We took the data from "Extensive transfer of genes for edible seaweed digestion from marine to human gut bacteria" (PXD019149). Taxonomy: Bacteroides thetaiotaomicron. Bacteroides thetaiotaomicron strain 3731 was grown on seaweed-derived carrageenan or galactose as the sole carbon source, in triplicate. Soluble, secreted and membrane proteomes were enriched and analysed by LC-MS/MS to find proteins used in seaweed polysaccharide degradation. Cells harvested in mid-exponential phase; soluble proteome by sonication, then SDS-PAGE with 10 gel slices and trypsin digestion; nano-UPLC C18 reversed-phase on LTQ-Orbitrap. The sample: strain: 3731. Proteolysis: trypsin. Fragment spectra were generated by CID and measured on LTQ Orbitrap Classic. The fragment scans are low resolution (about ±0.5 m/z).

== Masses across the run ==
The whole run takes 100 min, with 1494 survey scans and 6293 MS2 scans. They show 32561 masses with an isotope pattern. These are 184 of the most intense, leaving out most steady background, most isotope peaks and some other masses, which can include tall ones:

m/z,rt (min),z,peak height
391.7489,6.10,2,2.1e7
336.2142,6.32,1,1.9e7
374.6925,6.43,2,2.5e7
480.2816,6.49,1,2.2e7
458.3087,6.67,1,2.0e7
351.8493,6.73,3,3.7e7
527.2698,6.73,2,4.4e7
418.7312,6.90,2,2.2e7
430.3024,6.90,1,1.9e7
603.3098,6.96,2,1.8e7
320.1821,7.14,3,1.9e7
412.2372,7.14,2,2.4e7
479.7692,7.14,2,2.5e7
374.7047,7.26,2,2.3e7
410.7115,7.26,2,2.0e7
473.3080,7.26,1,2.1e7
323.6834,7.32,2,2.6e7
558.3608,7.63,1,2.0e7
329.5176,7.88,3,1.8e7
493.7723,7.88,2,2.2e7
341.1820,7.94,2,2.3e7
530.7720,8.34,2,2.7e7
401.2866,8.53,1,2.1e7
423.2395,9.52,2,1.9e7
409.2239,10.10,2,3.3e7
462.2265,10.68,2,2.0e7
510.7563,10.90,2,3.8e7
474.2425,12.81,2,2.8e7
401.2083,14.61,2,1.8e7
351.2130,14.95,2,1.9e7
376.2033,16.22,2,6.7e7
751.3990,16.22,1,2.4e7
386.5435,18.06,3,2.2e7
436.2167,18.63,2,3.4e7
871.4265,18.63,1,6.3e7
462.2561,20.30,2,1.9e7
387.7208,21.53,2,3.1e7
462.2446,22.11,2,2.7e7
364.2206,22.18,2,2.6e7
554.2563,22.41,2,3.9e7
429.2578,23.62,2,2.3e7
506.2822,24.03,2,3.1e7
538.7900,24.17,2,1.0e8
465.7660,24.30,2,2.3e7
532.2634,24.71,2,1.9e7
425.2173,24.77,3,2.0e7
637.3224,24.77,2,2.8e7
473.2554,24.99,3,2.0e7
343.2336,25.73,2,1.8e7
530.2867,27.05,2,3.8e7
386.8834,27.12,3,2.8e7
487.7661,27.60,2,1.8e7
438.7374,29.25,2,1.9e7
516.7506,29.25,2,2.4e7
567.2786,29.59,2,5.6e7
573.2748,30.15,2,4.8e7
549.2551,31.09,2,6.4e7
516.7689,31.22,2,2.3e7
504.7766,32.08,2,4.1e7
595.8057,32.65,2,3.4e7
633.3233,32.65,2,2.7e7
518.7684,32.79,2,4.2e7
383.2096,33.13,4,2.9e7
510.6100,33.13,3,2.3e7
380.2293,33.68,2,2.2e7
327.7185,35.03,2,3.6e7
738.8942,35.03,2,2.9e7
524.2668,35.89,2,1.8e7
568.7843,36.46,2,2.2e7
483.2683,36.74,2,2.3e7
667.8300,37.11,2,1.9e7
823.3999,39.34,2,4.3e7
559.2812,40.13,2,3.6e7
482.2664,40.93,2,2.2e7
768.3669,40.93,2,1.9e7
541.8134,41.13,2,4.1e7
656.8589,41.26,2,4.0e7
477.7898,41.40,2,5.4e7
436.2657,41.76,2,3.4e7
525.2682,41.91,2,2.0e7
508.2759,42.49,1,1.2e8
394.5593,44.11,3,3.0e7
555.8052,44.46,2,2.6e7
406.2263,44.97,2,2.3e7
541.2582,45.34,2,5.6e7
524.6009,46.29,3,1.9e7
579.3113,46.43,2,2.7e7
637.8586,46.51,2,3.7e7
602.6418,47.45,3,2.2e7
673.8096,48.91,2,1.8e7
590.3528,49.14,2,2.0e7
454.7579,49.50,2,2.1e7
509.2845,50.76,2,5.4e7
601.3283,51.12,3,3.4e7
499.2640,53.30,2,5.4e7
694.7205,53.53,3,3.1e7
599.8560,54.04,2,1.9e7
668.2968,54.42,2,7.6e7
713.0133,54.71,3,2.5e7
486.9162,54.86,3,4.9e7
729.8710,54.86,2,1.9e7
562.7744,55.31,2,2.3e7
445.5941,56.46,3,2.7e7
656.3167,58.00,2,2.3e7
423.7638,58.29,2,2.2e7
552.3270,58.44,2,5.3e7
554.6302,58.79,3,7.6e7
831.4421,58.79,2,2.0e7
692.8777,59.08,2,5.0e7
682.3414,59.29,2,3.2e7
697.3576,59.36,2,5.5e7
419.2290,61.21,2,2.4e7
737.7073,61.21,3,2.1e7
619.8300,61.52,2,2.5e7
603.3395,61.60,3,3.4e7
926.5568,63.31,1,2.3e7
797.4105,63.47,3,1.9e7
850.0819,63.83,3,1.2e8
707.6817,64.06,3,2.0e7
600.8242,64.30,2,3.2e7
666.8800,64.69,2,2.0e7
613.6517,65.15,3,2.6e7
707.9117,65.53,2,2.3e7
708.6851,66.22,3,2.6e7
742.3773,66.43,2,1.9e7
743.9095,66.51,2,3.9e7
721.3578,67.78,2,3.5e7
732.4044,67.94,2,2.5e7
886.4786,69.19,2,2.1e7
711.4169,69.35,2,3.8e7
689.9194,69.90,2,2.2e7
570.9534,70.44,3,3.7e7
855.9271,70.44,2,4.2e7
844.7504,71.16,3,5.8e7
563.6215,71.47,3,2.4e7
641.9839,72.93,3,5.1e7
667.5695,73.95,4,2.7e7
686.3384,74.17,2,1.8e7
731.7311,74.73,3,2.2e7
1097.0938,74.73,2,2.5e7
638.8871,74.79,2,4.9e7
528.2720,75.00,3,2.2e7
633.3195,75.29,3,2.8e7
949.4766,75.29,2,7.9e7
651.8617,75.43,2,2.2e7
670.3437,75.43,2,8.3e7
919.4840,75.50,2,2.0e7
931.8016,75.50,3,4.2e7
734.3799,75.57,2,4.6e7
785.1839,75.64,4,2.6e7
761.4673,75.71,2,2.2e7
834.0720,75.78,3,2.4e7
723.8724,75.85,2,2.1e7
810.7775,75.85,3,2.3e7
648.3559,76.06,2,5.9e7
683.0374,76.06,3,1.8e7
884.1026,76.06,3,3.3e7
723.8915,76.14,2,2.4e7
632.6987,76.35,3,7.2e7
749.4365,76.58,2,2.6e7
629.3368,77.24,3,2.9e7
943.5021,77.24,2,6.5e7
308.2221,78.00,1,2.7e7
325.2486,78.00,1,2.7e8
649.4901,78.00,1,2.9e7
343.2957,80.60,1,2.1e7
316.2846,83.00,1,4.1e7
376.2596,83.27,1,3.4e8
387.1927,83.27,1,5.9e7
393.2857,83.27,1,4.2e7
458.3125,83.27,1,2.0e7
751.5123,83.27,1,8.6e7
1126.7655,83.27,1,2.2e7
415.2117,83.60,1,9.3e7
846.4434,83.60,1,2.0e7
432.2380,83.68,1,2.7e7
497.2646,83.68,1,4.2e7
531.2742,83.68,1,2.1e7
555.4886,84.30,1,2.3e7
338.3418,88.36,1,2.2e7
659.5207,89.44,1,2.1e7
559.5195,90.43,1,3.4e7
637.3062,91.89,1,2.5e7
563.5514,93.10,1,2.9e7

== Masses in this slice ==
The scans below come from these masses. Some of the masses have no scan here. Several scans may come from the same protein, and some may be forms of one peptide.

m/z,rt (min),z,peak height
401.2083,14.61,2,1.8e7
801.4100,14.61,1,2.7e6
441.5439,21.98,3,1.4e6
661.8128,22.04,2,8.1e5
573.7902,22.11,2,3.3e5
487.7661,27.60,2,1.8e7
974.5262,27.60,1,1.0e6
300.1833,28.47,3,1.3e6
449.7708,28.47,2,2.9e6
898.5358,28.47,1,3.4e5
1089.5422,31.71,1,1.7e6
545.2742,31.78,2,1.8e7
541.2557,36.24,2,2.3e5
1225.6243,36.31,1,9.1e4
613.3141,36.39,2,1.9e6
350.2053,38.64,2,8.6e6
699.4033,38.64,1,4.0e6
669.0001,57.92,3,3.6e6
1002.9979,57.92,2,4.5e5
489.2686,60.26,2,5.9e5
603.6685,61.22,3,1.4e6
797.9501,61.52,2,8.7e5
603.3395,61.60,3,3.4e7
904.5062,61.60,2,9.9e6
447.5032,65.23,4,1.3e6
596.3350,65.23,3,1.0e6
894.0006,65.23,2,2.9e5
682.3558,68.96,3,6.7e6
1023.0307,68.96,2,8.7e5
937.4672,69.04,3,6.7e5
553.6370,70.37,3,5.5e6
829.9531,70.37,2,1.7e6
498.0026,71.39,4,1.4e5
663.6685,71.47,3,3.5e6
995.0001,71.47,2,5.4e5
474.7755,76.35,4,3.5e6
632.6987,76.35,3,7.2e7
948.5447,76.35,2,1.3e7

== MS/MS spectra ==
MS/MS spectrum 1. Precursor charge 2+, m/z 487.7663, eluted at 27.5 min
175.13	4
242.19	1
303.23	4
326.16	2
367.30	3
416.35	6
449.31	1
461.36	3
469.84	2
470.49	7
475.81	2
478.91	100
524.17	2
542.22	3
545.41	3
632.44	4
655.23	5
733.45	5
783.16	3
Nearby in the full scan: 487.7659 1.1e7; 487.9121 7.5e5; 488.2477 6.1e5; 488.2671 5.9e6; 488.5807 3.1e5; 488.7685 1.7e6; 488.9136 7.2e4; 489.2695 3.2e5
Assignments:
- y1, 175.13
- y2, 303.23
- y3, 416.35
- y4, 545.41
- y5, 632.44
- y6, 733.45
- y6^2+, 367.30
- b2, 242.19
- b3-NH3, 326.16
- b5-NH3, 542.22
- p-H2O^2+, 478.91
Sequence: QLTSELQR, 99%
From: Membrane protein (BatF92_02180, A0A0P0F000)

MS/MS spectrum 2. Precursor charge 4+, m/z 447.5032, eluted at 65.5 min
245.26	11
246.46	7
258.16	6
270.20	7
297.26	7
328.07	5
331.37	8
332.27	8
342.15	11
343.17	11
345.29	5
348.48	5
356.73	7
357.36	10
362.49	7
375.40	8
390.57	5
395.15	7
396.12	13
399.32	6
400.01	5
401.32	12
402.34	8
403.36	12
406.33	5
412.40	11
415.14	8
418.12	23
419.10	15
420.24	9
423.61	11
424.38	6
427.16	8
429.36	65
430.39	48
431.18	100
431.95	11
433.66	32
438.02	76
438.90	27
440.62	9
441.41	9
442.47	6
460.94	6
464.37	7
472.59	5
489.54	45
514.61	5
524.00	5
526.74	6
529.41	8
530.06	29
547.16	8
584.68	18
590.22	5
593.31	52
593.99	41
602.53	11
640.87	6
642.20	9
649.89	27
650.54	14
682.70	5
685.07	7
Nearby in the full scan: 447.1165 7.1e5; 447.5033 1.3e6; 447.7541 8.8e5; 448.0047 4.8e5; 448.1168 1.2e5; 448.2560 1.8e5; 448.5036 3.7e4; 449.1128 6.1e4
Assignments:
- y5, 489.54
- y5^2+, 245.26
- y6, 602.53
- b2, 258.16
- b10^2+, 593.31
- b11^2+, 649.89
- b11^3+, 433.66
- y4-NH3, 401.32
- a3, 345.29
Sequence: KEDKNSIIEQIAATVK, 99%
From: Large ribosomal subunit protein uL10 (rplJ, A0A139KD27)

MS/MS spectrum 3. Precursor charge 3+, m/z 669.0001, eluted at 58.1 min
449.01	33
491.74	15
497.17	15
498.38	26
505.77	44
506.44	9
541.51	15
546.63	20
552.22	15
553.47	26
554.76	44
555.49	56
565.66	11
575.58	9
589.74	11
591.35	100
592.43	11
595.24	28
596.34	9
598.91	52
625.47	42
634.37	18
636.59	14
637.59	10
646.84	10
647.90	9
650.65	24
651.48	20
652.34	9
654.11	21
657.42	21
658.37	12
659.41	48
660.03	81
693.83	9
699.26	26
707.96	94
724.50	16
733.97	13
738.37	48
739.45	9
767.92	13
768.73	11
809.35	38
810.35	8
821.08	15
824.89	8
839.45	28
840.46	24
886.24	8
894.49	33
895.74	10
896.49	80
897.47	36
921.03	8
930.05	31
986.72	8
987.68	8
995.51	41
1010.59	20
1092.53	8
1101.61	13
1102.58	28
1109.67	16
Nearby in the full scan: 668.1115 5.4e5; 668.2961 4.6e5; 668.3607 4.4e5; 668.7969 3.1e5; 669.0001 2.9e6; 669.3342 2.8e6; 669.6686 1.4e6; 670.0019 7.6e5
Assignments:
- y5, 591.35
- y6, 738.37
- y7, 809.35
- y8, 896.49
- y9, 995.51
- y9^2+, 498.38
- y10^2+, 554.76
- b9, 1010.59
- b9^2+, 505.77
- b10, 1109.67
- b10^2+, 555.49
- b11^2+, 598.91
- b12^2+, 634.37
- b13^2+, 707.96
- b15^2+, 821.08
- b16^2+, 894.49
- b10-NH3, 1092.53
- b12-H2O^2+, 625.47
- y5 isotope, 592.43
- y6 isotope, 739.45
- y7 isotope, 810.35
Sequence: FGHINAQEIVSAM(ox)PEFAK, 99%
From: Membrane protein (BatF92_02180, A0A0P0F000)

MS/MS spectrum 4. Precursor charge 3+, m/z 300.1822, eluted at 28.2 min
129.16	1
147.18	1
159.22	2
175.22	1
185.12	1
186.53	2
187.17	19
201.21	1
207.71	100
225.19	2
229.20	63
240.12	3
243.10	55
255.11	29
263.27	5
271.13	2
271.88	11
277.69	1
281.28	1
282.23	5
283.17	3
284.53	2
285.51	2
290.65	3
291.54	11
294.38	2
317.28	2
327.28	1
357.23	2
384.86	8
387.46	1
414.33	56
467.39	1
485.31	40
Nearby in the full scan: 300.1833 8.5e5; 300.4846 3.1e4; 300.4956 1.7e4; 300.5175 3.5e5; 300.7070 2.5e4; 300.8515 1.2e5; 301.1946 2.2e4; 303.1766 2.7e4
Assignments:
- y4^2+, 207.71
- b4^2+, 186.53
- b5, 485.31
- b5^2+, 243.10
- b6^2+, 291.54
- y4 or y8^2+, 414.33
Sequence: AKDGIPGLK, 85%
From: Large ribosomal subunit protein uL10 (rplJ, A0A139KD27)

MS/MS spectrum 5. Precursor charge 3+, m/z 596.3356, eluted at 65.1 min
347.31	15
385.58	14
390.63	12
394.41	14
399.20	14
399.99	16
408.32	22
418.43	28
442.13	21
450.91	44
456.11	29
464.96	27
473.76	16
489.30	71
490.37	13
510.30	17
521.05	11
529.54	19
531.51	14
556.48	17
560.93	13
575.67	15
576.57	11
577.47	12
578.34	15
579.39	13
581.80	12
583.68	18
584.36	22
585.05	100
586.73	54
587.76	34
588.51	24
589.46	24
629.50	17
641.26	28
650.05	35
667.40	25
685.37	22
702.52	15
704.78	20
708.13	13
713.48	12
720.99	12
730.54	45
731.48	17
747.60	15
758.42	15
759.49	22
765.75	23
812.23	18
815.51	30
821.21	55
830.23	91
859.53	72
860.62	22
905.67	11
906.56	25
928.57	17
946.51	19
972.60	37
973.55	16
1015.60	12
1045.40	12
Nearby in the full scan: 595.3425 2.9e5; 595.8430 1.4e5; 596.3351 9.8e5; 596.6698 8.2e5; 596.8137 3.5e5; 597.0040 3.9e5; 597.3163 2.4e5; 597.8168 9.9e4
Assignments:
- y3, 347.31
- y4, 418.43
- y5, 489.30
- y7, 730.54
- y8, 859.53
- y9, 972.60
- y11^2+, 586.73
- y13^2+, 708.13
- y14^2+, 765.75
- y15^2+, 830.23
- b7, 815.51
- b7^2+, 408.32
- b8, 928.57
- b8^2+, 464.96
- b9^2+, 529.54
- b11^2+, 650.05
- b13^2+, 720.99
- b15^2+, 821.21
- y7-NH3, 713.48
- b10-H2O^2+ or y6-H2O, 584.36
- b6-NH3 or b12^2+, 685.37
- y5 isotope, 490.37
- y7 isotope, 731.48
- y8 isotope, 860.62
- y9 isotope, 973.55
Sequence: KEDKNSIIEQIAATVK, 99%
From: Large ribosomal subunit protein uL10 (rplJ, A0A139KD27)

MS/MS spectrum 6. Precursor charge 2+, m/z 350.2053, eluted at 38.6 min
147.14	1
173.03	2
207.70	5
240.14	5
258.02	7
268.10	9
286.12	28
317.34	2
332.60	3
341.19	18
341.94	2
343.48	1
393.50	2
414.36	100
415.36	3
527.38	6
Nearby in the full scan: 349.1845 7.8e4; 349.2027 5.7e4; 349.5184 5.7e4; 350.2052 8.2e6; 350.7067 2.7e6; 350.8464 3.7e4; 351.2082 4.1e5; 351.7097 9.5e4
Assignments:
- y1, 147.14
- y4, 414.36
- y4^2+, 207.70
- y5, 527.38
- b2, 173.03
- b3, 286.12
- b3-H2O, 268.10
- a3, 258.02
- p-H2O^2+, 341.19
- y4 isotope, 415.36
Sequence: DGIPGLK, 95%
From: Large ribosomal subunit protein uL10 (rplJ, A0A139KD27)

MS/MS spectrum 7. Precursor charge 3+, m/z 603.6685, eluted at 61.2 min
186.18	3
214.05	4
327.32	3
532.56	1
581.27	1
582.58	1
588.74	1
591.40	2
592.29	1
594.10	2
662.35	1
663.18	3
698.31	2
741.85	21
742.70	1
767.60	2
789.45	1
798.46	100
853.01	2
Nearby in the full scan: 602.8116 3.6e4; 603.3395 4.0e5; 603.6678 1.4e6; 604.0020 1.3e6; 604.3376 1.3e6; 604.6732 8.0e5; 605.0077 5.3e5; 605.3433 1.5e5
Assignments:
- y13^2+, 663.18
- y15^2+, 741.85
- y16^2+, 798.46
- b2, 214.05
- b3, 327.32
- a2, 186.18
Sequence: NVISALQSGGN(deam)TLHGVLK, 65% or NVISALQ(deam)SGGNTLHGVLK, 15%
The doubt is over which residue is modified.
From: Large ribosomal subunit protein uL10 (rplJ, A0A139KD27), if the peptide is right

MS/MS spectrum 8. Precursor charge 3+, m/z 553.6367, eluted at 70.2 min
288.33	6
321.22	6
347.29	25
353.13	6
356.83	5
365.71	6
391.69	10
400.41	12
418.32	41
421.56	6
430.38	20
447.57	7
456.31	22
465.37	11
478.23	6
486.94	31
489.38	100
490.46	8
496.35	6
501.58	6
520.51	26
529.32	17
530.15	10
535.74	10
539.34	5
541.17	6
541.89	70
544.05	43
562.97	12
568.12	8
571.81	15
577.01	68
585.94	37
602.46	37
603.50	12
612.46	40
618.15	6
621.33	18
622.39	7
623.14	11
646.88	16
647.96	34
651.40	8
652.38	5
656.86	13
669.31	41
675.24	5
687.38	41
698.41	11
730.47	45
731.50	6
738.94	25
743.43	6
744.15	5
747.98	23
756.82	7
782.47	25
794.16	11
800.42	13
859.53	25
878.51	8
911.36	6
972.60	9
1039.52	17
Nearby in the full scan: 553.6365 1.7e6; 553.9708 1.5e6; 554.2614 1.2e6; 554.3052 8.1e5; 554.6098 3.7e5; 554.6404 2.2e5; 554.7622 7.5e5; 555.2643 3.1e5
Compared with scan 2, the neutral mass is about 128.10 Da lighter. The peaks in common include that scan's y5 and y6. Shifted by that mass, divided by the ion's charge: scan 2's b10^2+ to 529.32 (b9^2+ here), b11^2+ to 585.94 (b10^2+ here).
Assignments:
- y3, 347.29
- y4, 418.32
- y5, 489.38
- y6, 602.46
- y7, 730.47
- y7^2+, 365.71
- y8, 859.53
- y8^2+, 430.38
- y9, 972.60
- y9^2+, 486.94
- b6, 687.38
- b7, 800.42
- b8^2+, 465.37
- b9^2+, 529.32
- b10^2+, 585.94
- b11^2+, 621.33
- b12^2+, 656.86
- y7-H2O^2+, 356.83
- b7-H2O, 782.47
- b8-H2O^2+, 456.31
- b9-H2O, 1039.52
- b9-H2O^2+, 520.51
- b10-H2O^2+, 577.01
- b11-H2O^2+, 612.46
- b12-H2O^2+, 647.96
- b13-H2O^2+, 698.41
- b14-H2O^2+, 747.98
- y5 isotope, 490.46
- y6 isotope, 603.50
- y7 isotope, 731.50
Sequence: EDKNSIIEQIAATVK, 99%
From: Large ribosomal subunit protein uL10 (rplJ, A0A139KD27)

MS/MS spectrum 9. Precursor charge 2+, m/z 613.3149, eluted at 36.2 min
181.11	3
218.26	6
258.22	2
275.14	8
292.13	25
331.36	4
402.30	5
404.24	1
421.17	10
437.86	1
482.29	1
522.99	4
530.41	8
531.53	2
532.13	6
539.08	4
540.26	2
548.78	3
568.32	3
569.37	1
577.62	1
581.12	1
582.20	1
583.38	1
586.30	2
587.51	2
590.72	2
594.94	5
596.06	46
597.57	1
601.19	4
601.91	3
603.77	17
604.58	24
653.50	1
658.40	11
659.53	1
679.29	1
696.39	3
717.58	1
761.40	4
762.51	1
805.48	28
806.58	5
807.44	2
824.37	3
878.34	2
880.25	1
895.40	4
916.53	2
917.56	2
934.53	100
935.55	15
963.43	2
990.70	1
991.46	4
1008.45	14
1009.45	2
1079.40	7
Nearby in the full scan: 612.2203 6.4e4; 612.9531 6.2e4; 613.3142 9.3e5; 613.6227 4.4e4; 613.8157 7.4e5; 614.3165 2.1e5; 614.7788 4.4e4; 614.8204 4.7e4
Assignments:
- y2, 218.26
- y3, 331.36
- y4, 402.30
- y5, 530.41
- y6, 658.40
- y7, 805.48
- y8, 934.53
- b2, 292.13
- b3, 421.17
- b4, 568.32
- b5, 696.39
- b6, 824.37
- b7, 895.40
- b8, 1008.45
- b9, 1079.40
- b2-NH3, 275.14
- b7-NH3, 878.34
- b8-NH3, 991.46
- p-H2O^2+, 604.58
- y5 isotope, 531.53
- b4 isotope, 569.37
- y6 isotope, 659.53
- y7 isotope, 806.58
- y8 isotope, 935.55
- b8 isotope, 1009.45
Sequence: YQEFQQAIAK, 99%
From: Membrane protein (BatF92_02180, A0A0P0F000)

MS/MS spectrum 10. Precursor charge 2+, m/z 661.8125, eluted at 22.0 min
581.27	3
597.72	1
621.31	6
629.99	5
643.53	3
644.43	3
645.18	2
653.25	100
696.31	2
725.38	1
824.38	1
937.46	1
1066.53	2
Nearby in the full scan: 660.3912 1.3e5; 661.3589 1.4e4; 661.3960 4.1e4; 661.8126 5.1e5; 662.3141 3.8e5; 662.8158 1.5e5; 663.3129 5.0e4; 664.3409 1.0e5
Assignments:
- y4, 581.27
- b6-NH3, 725.38
- p-H2O^2+, 653.25
Sequence: QKELQDMM(ox)QR, 50% or QKELQDM(ox)MQR, 45%
The doubt is over which residue is modified.
From: Membrane protein (BatF92_02180, A0A0P0F000)

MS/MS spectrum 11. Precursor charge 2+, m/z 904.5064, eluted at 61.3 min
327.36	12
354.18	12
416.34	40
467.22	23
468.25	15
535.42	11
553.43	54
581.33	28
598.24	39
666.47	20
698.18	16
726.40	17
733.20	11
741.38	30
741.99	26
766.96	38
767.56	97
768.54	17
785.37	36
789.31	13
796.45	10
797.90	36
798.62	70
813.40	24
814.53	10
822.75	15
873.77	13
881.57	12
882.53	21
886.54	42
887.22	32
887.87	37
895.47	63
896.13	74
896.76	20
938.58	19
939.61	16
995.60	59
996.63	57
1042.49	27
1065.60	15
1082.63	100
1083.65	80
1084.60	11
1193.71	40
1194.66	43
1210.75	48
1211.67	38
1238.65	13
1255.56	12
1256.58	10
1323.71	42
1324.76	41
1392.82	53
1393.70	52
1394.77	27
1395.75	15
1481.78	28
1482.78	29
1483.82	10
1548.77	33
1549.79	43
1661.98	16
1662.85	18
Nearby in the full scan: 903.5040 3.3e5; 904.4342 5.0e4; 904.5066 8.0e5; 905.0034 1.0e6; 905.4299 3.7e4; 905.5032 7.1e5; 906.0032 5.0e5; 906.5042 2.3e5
Assignments:
- y4, 416.34
- y5, 553.43
- y6, 666.47
- y7, 767.56
- y8, 881.57
- y9, 938.58
- y10, 995.60
- y11, 1082.63
- y12, 1210.75
- y13, 1323.71
- y14^2+, 698.18
- y15, 1481.78
- y15^2+, 741.38
- y16^2+, 797.90
- b3, 327.36
- b7, 726.40
- b8, 813.40
- b14, 1392.82
- b16, 1548.77
- b17, 1661.98
- y5-H2O, 535.42
- y11-NH3, 1065.60
- b5-H2O, 467.22
- b6-NH3, 581.33
- b8-NH3, 796.45
- b13-NH3, 1238.65
- p-H2O^2+, 895.47
- y7 isotope, 768.54
- b8 isotope, 814.53
- y11 isotope, 1083.65
- y12 isotope, 1211.67
- y13 isotope, 1324.76
- b14 isotope, 1393.70
- y15 isotope, 1482.78
- b17 isotope, 1662.85
Sequence: NVISALQSGGNTLHGVLK, 99%
From: Large ribosomal subunit protein uL10 (rplJ, A0A139KD27)

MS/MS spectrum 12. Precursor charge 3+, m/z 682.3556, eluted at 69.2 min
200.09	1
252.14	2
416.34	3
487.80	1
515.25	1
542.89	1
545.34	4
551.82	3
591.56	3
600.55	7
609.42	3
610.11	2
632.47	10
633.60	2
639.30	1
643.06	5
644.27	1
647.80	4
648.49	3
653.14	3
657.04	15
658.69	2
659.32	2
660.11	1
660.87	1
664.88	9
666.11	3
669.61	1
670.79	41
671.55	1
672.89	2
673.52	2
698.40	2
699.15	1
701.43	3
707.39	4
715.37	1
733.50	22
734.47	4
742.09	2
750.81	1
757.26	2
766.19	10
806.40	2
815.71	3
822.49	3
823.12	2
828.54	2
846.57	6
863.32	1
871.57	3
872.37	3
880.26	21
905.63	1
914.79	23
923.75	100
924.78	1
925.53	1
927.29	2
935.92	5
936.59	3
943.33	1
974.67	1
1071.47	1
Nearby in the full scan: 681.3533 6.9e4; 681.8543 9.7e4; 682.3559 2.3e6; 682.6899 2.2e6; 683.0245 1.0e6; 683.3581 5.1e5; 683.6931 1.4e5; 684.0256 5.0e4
Compared with scan 1, this peptide measures about 1070.53 Da heavier. The peaks in common include scan 1's y3, y4, y5 and y6.
Assignments:
- y3, 416.34
- y4, 545.34
- y5, 632.47
- y6, 733.50
- y7, 846.57
- y9^2+, 551.82
- y10^2+, 609.42
- y12^2+, 701.43
- y13^2+, 766.19
- y14^2+, 822.49
- y15^2+, 880.26
- y16^2+, 923.75
- b12^2+, 657.04
- b13^2+, 707.39
- b15^2+, 815.71
- y16-H2O^2+, 914.79
- b14-H2O^2+, 742.09
- y5 isotope, 633.60
- y6 isotope, 734.47
Sequence: AQSDIEALDKQLTSELQR, 99%
From: Membrane protein (BatF92_02180, A0A0P0F000)

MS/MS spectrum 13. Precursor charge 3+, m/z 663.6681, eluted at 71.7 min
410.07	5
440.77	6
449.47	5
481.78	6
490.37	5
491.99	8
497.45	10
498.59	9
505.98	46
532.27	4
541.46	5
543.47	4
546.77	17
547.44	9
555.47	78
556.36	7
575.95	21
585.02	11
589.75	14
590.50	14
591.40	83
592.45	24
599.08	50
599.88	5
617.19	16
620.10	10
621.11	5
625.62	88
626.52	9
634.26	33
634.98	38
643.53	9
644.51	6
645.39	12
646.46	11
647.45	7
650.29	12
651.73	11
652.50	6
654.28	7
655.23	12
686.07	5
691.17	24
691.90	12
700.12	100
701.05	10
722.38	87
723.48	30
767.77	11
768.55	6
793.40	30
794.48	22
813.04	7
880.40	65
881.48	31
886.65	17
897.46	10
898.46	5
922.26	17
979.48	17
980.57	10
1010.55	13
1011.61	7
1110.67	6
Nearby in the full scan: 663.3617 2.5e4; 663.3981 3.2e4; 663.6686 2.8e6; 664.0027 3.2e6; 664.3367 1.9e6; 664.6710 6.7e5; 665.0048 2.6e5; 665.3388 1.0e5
Against scan 3, the neutral mass is about 16.00 Da lighter. The peaks in common include scan 3's b9, b9^2+, b10^2+, b11^2+, b12^2+ and y5. Shifted by that mass, divided by the ion's charge: that scan's b13^2+ to 700.12, b15^2+ to 813.04, b16^2+ to 886.65, y6 to 722.38, y7 to 793.40.
Assignments:
- y5, 591.40
- y6, 722.38
- y7, 793.40
- y8, 880.40
- y8^2+, 440.77
- y9, 979.48
- y9^2+, 490.37
- y14^2+, 767.77
- b8, 897.46
- b8^2+, 449.47
- b9, 1010.55
- b9^2+, 505.98
- b10^2+, 555.47
- b11^2+, 599.08
- b12^2+, 634.26
- b13^2+, 700.12
- b15^2+, 813.04
- b16^2+, 886.65
- b17^2+, 922.26
- y5 isotope, 592.45
- y6 isotope, 723.48
- y8 isotope, 881.48
- b8 isotope, 898.46
- y9 isotope, 980.57
- b9 isotope, 1011.61
Sequence: FGHINAQEIVSAMPEFAK, 99%
From: Membrane protein (BatF92_02180, A0A0P0F000)

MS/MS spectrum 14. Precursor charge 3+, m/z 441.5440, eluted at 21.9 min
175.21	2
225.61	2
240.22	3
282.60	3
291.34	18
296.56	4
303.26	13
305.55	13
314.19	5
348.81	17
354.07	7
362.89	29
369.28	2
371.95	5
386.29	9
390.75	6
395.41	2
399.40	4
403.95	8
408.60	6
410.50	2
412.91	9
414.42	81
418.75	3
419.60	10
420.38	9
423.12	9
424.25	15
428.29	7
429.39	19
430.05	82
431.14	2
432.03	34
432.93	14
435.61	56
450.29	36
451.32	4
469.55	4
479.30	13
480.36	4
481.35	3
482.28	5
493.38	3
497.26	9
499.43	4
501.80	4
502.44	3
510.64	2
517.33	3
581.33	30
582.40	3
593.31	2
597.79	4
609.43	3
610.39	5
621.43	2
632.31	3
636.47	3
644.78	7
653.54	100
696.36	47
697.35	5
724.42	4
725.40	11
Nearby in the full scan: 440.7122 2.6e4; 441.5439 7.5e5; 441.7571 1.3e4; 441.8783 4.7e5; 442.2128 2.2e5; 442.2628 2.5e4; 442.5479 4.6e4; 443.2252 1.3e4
Assignments:
- y1, 175.21
- y2, 303.26
- y3, 450.29
- y4, 581.33
- y4^2+, 291.34
- y5, 696.36
- y5^2+, 348.81
- y6^2+, 412.91
- b3, 386.29
- b4, 499.43
- y6-H2O^2+, 403.95
- b2-NH3, 240.22
- b3-NH3, 369.28
- b5-H2O, 609.43
- b6-H2O, 724.42
- b6-NH3, 725.40
- b6-H2O^2+, 362.89
- p-H2O^3+, 435.61
- y3 isotope, 451.32
- y4 isotope, 582.40
- y5 isotope, 697.35
Sequence: QKELQDMM(ox)QR, 98%
From: Membrane protein (BatF92_02180, A0A0P0F000)

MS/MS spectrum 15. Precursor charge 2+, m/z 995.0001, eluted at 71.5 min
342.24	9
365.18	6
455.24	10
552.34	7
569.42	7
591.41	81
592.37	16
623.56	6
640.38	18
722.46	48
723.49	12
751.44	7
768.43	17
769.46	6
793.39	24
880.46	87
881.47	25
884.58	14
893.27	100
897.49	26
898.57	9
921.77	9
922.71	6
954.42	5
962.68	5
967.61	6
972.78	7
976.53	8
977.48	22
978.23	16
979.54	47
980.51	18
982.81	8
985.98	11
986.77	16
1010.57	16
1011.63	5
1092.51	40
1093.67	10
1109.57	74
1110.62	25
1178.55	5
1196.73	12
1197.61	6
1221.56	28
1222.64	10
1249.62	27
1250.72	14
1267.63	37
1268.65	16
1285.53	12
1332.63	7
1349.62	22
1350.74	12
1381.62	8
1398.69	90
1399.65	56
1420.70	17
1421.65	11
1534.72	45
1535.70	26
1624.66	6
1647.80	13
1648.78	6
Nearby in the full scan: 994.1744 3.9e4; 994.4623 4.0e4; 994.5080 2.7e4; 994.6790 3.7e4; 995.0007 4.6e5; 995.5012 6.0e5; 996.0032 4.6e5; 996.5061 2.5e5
Same neutral mass as scan 13, at another charge and at about the same time. The peaks in common include that scan's b8, b9, y5, y6, y7, y8 and y9.
Assignments:
- y3, 365.18
- y5, 591.41
- y6, 722.46
- y7, 793.39
- y8, 880.46
- y9, 979.54
- y10, 1092.51
- y11, 1221.56
- y12, 1349.62
- y13, 1420.70
- y14, 1534.72
- y15, 1647.80
- y16^2+, 893.27
- b3, 342.24
- b4, 455.24
- b5, 569.42
- b6, 640.38
- b7, 768.43
- b8, 897.49
- b9, 1010.57
- b10, 1109.57
- b11, 1196.73
- b12, 1267.63
- b13, 1398.69
- b15, 1624.66
- y12-NH3, 1332.63
- b5-NH3, 552.34
- b7-NH3, 751.44
- b11-H2O, 1178.55
- b12-H2O, 1249.62
- b13-NH3, 1381.62
- y17^2+ or b17^2+, 921.77
- p-H2O^2+, 985.98
- y5 isotope, 592.37
- y6 isotope, 723.49
- b7 isotope, 769.46
- y8 isotope, 881.47
- b8 isotope, 898.57
- y9 isotope, 980.51
- b9 isotope, 1011.63
- y10 isotope, 1093.67
- b10 isotope, 1110.62
- b11 isotope, 1197.61
- y11 isotope, 1222.64
- b12-H2O isotope, 1250.72
- b12 isotope, 1268.65
- y12 isotope, 1350.74
- b13 isotope, 1399.65
- y13 isotope, 1421.65
- y14 isotope, 1535.70
- y15 isotope, 1648.78
Sequence: FGHINAQEIVSAMPEFAK, 99%
From: Membrane protein (BatF92_02180, A0A0P0F000)

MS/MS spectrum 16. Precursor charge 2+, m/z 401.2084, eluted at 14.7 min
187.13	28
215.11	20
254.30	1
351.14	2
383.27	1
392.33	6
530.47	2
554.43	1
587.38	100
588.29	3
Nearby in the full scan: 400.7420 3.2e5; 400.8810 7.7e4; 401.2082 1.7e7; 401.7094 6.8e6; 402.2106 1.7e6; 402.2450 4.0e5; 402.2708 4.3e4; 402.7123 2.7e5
Assignments:
- y5, 587.38
- b2, 215.11
- a2, 187.13
- p-H2O^2+, 392.33
- y5 isotope, 588.29
Sequence: TLGERPE, 98%
From: Large ribosomal subunit protein uL10 (rplJ, A0A139KD27)

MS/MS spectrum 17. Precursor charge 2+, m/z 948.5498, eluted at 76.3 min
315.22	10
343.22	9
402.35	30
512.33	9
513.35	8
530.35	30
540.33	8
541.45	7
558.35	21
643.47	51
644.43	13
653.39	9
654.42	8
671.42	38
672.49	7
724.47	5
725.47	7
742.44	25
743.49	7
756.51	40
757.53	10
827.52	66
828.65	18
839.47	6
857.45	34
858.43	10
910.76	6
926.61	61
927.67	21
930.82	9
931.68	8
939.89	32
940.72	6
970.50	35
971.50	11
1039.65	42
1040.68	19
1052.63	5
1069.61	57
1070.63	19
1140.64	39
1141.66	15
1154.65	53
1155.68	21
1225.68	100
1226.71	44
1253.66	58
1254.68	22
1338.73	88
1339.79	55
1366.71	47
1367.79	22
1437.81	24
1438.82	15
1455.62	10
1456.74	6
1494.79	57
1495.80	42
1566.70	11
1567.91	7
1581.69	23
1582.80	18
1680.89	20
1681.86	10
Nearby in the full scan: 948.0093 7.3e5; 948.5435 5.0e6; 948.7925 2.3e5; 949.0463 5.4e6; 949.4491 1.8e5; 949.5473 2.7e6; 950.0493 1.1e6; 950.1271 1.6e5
Assignments:
- y3, 315.22
- y4, 402.35
- y5, 530.35
- y6, 643.47
- y7, 756.51
- y8, 827.52
- y9, 926.61
- y10, 1039.65
- y11, 1154.65
- y12, 1225.68
- y13, 1338.73
- y14, 1437.81
- y16, 1680.89
- b5, 558.35
- b6, 671.42
- b7, 742.44
- b8, 857.45
- b9, 970.50
- b10, 1069.61
- b11, 1140.64
- b12, 1253.66
- b13, 1366.71
- b14, 1494.79
- y5-H2O, 512.33
- b5-H2O, 540.33
- b6-H2O, 653.39
- b7-H2O, 724.47
- b7-NH3, 725.47
- b8-H2O, 839.47
- b10-NH3, 1052.63
- p-H2O^2+, 939.89
- y6 isotope, 644.43
- b6 isotope, 672.49
- b7 isotope, 743.49
- y7 isotope, 757.53
- y8 isotope, 828.65
- b8 isotope, 858.43
- y9 isotope, 927.67
- b9 isotope, 971.50
- y10 isotope, 1040.68
- b10 isotope, 1070.63
- b11 isotope, 1141.66
- y11 isotope, 1155.68
- y12 isotope, 1226.71
- b12 isotope, 1254.68
- y13 isotope, 1339.79
- b13 isotope, 1367.79
- y14 isotope, 1438.82
- b14 isotope, 1495.80
- y16 isotope, 1681.86
Sequence: SKNEVIADIVALLQSPAK, 90%
From: Large ribosomal subunit protein uL10 (rplJ, A0A139KD27)

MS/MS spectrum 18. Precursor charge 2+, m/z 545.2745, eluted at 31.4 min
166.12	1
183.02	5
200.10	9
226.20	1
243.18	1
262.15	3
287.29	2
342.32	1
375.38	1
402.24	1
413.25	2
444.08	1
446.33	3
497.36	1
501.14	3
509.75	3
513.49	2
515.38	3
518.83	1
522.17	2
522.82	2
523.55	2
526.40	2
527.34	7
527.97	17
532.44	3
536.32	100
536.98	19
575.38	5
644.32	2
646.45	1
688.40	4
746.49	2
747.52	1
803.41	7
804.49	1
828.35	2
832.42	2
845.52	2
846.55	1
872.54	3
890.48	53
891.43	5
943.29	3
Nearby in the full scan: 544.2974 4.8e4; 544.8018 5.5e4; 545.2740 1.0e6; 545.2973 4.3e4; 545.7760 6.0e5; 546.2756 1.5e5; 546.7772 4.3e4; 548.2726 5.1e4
Assignments:
- y2, 262.15
- y4, 446.33
- y5, 575.38
- y6, 688.40
- y7, 803.41
- y8, 890.48
- y9^2+, 509.75
- b2, 200.10
- b5, 515.38
- b8, 828.35
- b9, 943.29
- y8-H2O, 872.54
- b2-NH3, 183.02
- p-H2O^2+, 536.32
- y7 isotope, 804.49
- y8 isotope, 891.43
Sequence: AQSDIEALDK, 99%
From: Membrane protein (BatF92_02180, A0A0P0F000)

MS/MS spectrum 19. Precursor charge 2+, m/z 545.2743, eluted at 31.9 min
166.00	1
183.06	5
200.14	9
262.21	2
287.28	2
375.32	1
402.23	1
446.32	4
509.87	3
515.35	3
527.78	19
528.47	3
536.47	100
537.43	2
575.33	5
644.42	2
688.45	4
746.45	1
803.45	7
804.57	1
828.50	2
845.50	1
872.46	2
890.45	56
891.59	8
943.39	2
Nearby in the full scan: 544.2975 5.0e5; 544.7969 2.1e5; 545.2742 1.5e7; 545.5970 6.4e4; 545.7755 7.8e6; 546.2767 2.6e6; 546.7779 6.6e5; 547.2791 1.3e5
Same precursor as scan 18. Recurring here: that scan's b8, y2, y4, y5, y6, y7, y8 and y9^2+.
Assignments:
- y2, 262.21
- y3, 375.32
- y4, 446.32
- y5, 575.33
- y6, 688.45
- y7, 803.45
- y8, 890.45
- y9^2+, 509.87
- b2, 200.14
- b4, 402.23
- b5, 515.35
- b6, 644.42
- b8, 828.50
- y8-H2O, 872.46
- b2-NH3, 183.06
- p-H2O^2+, 536.47
- y7 isotope, 804.57
- y8 isotope, 891.59
Sequence: AQSDIEALDK, 99%
From: Membrane protein (BatF92_02180, A0A0P0F000)

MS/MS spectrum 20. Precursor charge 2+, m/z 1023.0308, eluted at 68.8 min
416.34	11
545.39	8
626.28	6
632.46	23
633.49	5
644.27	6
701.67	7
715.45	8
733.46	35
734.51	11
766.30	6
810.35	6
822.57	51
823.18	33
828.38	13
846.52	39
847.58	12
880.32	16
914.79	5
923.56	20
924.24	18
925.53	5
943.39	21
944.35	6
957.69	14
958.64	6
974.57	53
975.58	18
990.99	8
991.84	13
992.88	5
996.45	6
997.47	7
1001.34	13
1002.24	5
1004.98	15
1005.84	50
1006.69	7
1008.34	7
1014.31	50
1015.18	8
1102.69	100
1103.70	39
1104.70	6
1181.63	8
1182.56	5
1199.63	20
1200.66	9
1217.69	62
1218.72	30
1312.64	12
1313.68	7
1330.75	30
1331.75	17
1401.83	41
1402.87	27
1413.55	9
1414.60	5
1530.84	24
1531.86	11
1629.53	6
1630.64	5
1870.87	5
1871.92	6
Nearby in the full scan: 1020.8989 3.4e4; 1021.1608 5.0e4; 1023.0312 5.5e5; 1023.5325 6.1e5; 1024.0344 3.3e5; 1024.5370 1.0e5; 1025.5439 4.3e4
Same neutral mass as scan 12, in a different charge state and at about the same time. Shared peaks include scan 12's y4, y5, y6, y7, y12^2+, y14^2+, y15^2+ and y16^2+.
Assignments:
- y3, 416.34
- y4, 545.39
- y5, 632.46
- y6, 733.46
- y7, 846.52
- y8, 974.57
- y9, 1102.69
- y10, 1217.69
- y11, 1330.75
- y12, 1401.83
- y12^2+, 701.67
- y13, 1530.84
- y14^2+, 822.57
- y15^2+, 880.32
- y16^2+, 923.56
- b6, 644.27
- b8, 828.38
- b9, 943.39
- b11, 1199.63
- b12, 1312.64
- b17, 1870.87
- b6-H2O, 626.28
- b8-H2O, 810.35
- b9-H2O, 925.53
- b11-H2O, 1181.63
- p-H2O^2+, 1014.31
- y5 isotope, 633.49
- y6 isotope, 734.51
- y7 isotope, 847.58
- b9 isotope, 944.35
- y8 isotope, 975.58
- y9 isotope, 1103.70
- y10 isotope, 1218.72
- y11 isotope, 1331.75
- y12 isotope, 1402.87
- y13 isotope, 1531.86
- b17 isotope, 1871.92
Sequence: AQSDIEALDKQLTSELQR, 99%
From: Membrane protein (BatF92_02180, A0A0P0F000)

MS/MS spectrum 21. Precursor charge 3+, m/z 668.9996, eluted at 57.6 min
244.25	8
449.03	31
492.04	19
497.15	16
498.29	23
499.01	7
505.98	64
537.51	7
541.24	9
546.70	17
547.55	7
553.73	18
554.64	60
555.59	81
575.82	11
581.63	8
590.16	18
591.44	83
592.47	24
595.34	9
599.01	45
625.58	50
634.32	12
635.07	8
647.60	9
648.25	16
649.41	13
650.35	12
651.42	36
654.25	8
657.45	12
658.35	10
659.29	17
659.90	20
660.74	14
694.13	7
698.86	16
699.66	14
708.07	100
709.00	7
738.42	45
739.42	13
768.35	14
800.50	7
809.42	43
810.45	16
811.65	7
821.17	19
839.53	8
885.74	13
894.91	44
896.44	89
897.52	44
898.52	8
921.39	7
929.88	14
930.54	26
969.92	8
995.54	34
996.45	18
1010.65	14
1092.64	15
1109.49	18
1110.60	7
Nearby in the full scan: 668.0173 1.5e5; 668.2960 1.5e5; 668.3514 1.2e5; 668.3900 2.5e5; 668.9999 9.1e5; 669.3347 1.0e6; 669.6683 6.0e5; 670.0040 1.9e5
Same precursor as scan 3. The peaks in common include scan 3's b16^2+, y5, y6, y7, y8, y9, y9^2+ and y10^2+.
Assignments:
- y5, 591.44
- y6, 738.42
- y7, 809.42
- y8, 896.44
- y9, 995.54
- y9^2+, 498.29
- y10^2+, 554.64
- b7, 768.35
- b9, 1010.65
- b9^2+, 505.98
- b10, 1109.49
- b10^2+, 555.59
- b11^2+, 599.01
- b12^2+, 634.32
- b13^2+, 708.07
- b15^2+, 821.17
- b16^2+, 894.91
- b10-NH3, 1092.64
- b12-H2O^2+, 625.58
- b13-H2O^2+, 698.86
- y8^2+ or b8^2+, 449.03
- b17^2+ or y17^2+, 929.88
- y5 isotope, 592.47
- y6 isotope, 739.42
- y7 isotope, 810.45
- y9 isotope, 996.45
- b10 isotope, 1110.60
Sequence: FGHINAQEIVSAM(ox)PEFAK, 99%
From: Membrane protein (BatF92_02180, A0A0P0F000)

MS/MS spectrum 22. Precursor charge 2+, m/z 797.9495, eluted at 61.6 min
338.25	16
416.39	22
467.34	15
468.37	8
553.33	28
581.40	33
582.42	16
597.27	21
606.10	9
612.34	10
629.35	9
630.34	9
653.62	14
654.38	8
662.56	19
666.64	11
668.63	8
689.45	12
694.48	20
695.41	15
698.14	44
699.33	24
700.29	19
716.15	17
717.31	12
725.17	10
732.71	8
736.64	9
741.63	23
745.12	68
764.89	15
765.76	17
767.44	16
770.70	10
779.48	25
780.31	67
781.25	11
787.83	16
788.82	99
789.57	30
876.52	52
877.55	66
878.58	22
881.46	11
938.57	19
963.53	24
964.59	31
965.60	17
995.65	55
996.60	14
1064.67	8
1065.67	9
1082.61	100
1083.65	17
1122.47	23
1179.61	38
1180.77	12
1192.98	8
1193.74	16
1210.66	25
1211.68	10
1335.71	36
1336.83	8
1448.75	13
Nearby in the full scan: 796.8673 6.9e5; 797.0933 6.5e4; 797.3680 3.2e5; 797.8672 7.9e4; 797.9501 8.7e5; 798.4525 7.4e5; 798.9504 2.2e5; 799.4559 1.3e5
Against scan 11, the neutral mass is about 213.11 Da lighter. Recurring here: scan 11's y7, y8, y9, y10, y11, y12, y14^2+ and y15^2+. Shifted by that mass: that scan's b14 to 1179.61 (b12 here), b16 to 1335.71 (b14 here), b17 to 1448.75 (b15 here).
Assignments:
- y4, 416.39
- y5, 553.33
- y7, 767.44
- y8, 881.46
- y9, 938.57
- y10, 995.65
- y11, 1082.61
- y12, 1210.66
- y12^2+, 606.10
- y13^2+, 662.56
- y14^2+, 698.14
- y15^2+, 741.63
- b12, 1179.61
- b14, 1335.71
- b14^2+, 668.63
- b15, 1448.75
- y11-H2O, 1064.67
- a7, 629.35
- p-H2O^2+, 788.82
- y10 isotope, 996.60
- y11 isotope, 1083.65
- b12 isotope, 1180.77
- y12 isotope, 1211.68
- b14 isotope, 1336.83
Sequence: ISALQSGGNTLHGVLK, 99%
From: Large ribosomal subunit protein uL10 (rplJ, A0A139KD27)

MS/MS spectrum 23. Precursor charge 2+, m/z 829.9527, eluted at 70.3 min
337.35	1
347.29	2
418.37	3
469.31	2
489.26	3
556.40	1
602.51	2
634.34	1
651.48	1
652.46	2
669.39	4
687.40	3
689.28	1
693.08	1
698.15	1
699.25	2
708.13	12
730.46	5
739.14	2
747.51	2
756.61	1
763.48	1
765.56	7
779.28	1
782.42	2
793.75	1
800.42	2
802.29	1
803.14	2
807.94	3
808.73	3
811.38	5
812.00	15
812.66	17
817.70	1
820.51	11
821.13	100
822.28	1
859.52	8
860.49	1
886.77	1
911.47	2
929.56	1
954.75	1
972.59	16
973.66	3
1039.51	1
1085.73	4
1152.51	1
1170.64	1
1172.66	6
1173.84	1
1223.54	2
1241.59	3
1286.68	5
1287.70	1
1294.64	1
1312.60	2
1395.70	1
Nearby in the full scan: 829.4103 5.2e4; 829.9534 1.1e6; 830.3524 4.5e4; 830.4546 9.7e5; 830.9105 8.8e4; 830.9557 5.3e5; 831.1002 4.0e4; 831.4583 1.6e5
The same neutral mass as scan 8, at another charge and at about the same time. Recurring here: scan 8's b6, b7, y4, y5, y7, y8 and y9.
Assignments:
- y4, 418.37
- y5, 489.26
- y7, 730.46
- y8, 859.52
- y9, 972.59
- y10, 1085.73
- y11, 1172.66
- y12, 1286.68
- y13^2+, 708.13
- y14^2+, 765.56
- b6, 687.40
- b7, 800.42
- b11, 1241.59
- b4-H2O, 469.31
- b6-H2O, 669.39
- b7-H2O, 782.42
- b8-H2O, 911.47
- p-H2O^2+, 821.13
- y8 isotope, 860.49
- y9 isotope, 973.66
- y11 isotope, 1173.84
- y12 isotope, 1287.70
Sequence: EDKNSIIEQIAATVK, 99%
From: Large ribosomal subunit protein uL10 (rplJ, A0A139KD27)

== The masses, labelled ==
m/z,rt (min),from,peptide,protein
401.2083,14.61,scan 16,TLGERPE,rplJ
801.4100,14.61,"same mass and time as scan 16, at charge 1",TLGERPE,rplJ
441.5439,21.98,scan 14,QKELQDMM(ox)QR,Membrane protein (A0A0P0F000)
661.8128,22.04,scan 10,QKELQDMM(ox)QR (site uncertain),Membrane protein (A0A0P0F000)
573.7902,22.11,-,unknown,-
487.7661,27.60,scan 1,QLTSELQR,Membrane protein (A0A0P0F000)
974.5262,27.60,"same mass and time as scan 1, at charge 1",QLTSELQR,Membrane protein (A0A0P0F000)
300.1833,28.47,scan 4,AKDGIPGLK,rplJ
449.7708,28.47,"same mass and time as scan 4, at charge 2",AKDGIPGLK,rplJ
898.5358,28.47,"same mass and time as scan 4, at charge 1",AKDGIPGLK,rplJ
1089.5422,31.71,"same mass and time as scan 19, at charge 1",AQSDIEALDK,Membrane protein (A0A0P0F000)
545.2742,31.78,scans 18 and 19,AQSDIEALDK,Membrane protein (A0A0P0F000)
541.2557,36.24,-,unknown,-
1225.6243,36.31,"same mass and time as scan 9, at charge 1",YQEFQQAIAK,Membrane protein (A0A0P0F000)
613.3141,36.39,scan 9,YQEFQQAIAK,Membrane protein (A0A0P0F000)
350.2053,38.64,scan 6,DGIPGLK,rplJ
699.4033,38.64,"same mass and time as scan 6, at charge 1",DGIPGLK,rplJ
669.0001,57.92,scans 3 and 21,FGHINAQEIVSAM(ox)PEFAK,Membrane protein (A0A0P0F000)
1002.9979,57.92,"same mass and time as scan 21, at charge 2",FGHINAQEIVSAM(ox)PEFAK,Membrane protein (A0A0P0F000)
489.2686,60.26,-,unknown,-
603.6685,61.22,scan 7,NVISALQSGGN(deam)TLHGVLK (uncertain),"rplJ, if the peptide is right"
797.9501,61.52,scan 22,ISALQSGGNTLHGVLK,rplJ
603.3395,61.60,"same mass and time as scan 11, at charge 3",NVISALQSGGNTLHGVLK,rplJ
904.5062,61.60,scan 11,NVISALQSGGNTLHGVLK,rplJ
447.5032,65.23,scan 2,KEDKNSIIEQIAATVK,rplJ
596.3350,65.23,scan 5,KEDKNSIIEQIAATVK,rplJ
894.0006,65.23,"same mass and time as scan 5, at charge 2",KEDKNSIIEQIAATVK,rplJ
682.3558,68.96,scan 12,AQSDIEALDKQLTSELQR,Membrane protein (A0A0P0F000)
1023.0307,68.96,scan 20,AQSDIEALDKQLTSELQR,Membrane protein (A0A0P0F000)
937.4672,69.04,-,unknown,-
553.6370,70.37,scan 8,EDKNSIIEQIAATVK,rplJ
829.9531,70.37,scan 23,EDKNSIIEQIAATVK,rplJ
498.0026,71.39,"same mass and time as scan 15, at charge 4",FGHINAQEIVSAMPEFAK,Membrane protein (A0A0P0F000)
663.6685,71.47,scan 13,FGHINAQEIVSAMPEFAK,Membrane protein (A0A0P0F000)
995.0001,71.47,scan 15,FGHINAQEIVSAMPEFAK,Membrane protein (A0A0P0F000)
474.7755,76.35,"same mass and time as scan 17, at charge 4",SKNEVIADIVALLQSPAK,rplJ
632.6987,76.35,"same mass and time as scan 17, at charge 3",SKNEVIADIVALLQSPAK,rplJ
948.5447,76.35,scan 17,SKNEVIADIVALLQSPAK,rplJ

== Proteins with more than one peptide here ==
- Scans 1, 3, 9, 10, 12, 13, 14, 15, 18, 19, 20 and 21: 6 peptides of Membrane protein (BatF92_02180, A0A0P0F000). These scans cover residues 24-59, 68-77 and 89-98 of its 171 residues.
- Scans 2, 4, 5, 6, 8, 11, 16, 17, 22 and 23: 8 peptides of Large ribosomal subunit protein uL10 (rplJ, A0A139KD27). These scans cover residues 3-18, 99-107 and 130-172 of its 172 residues. Scan 7 may belong here too.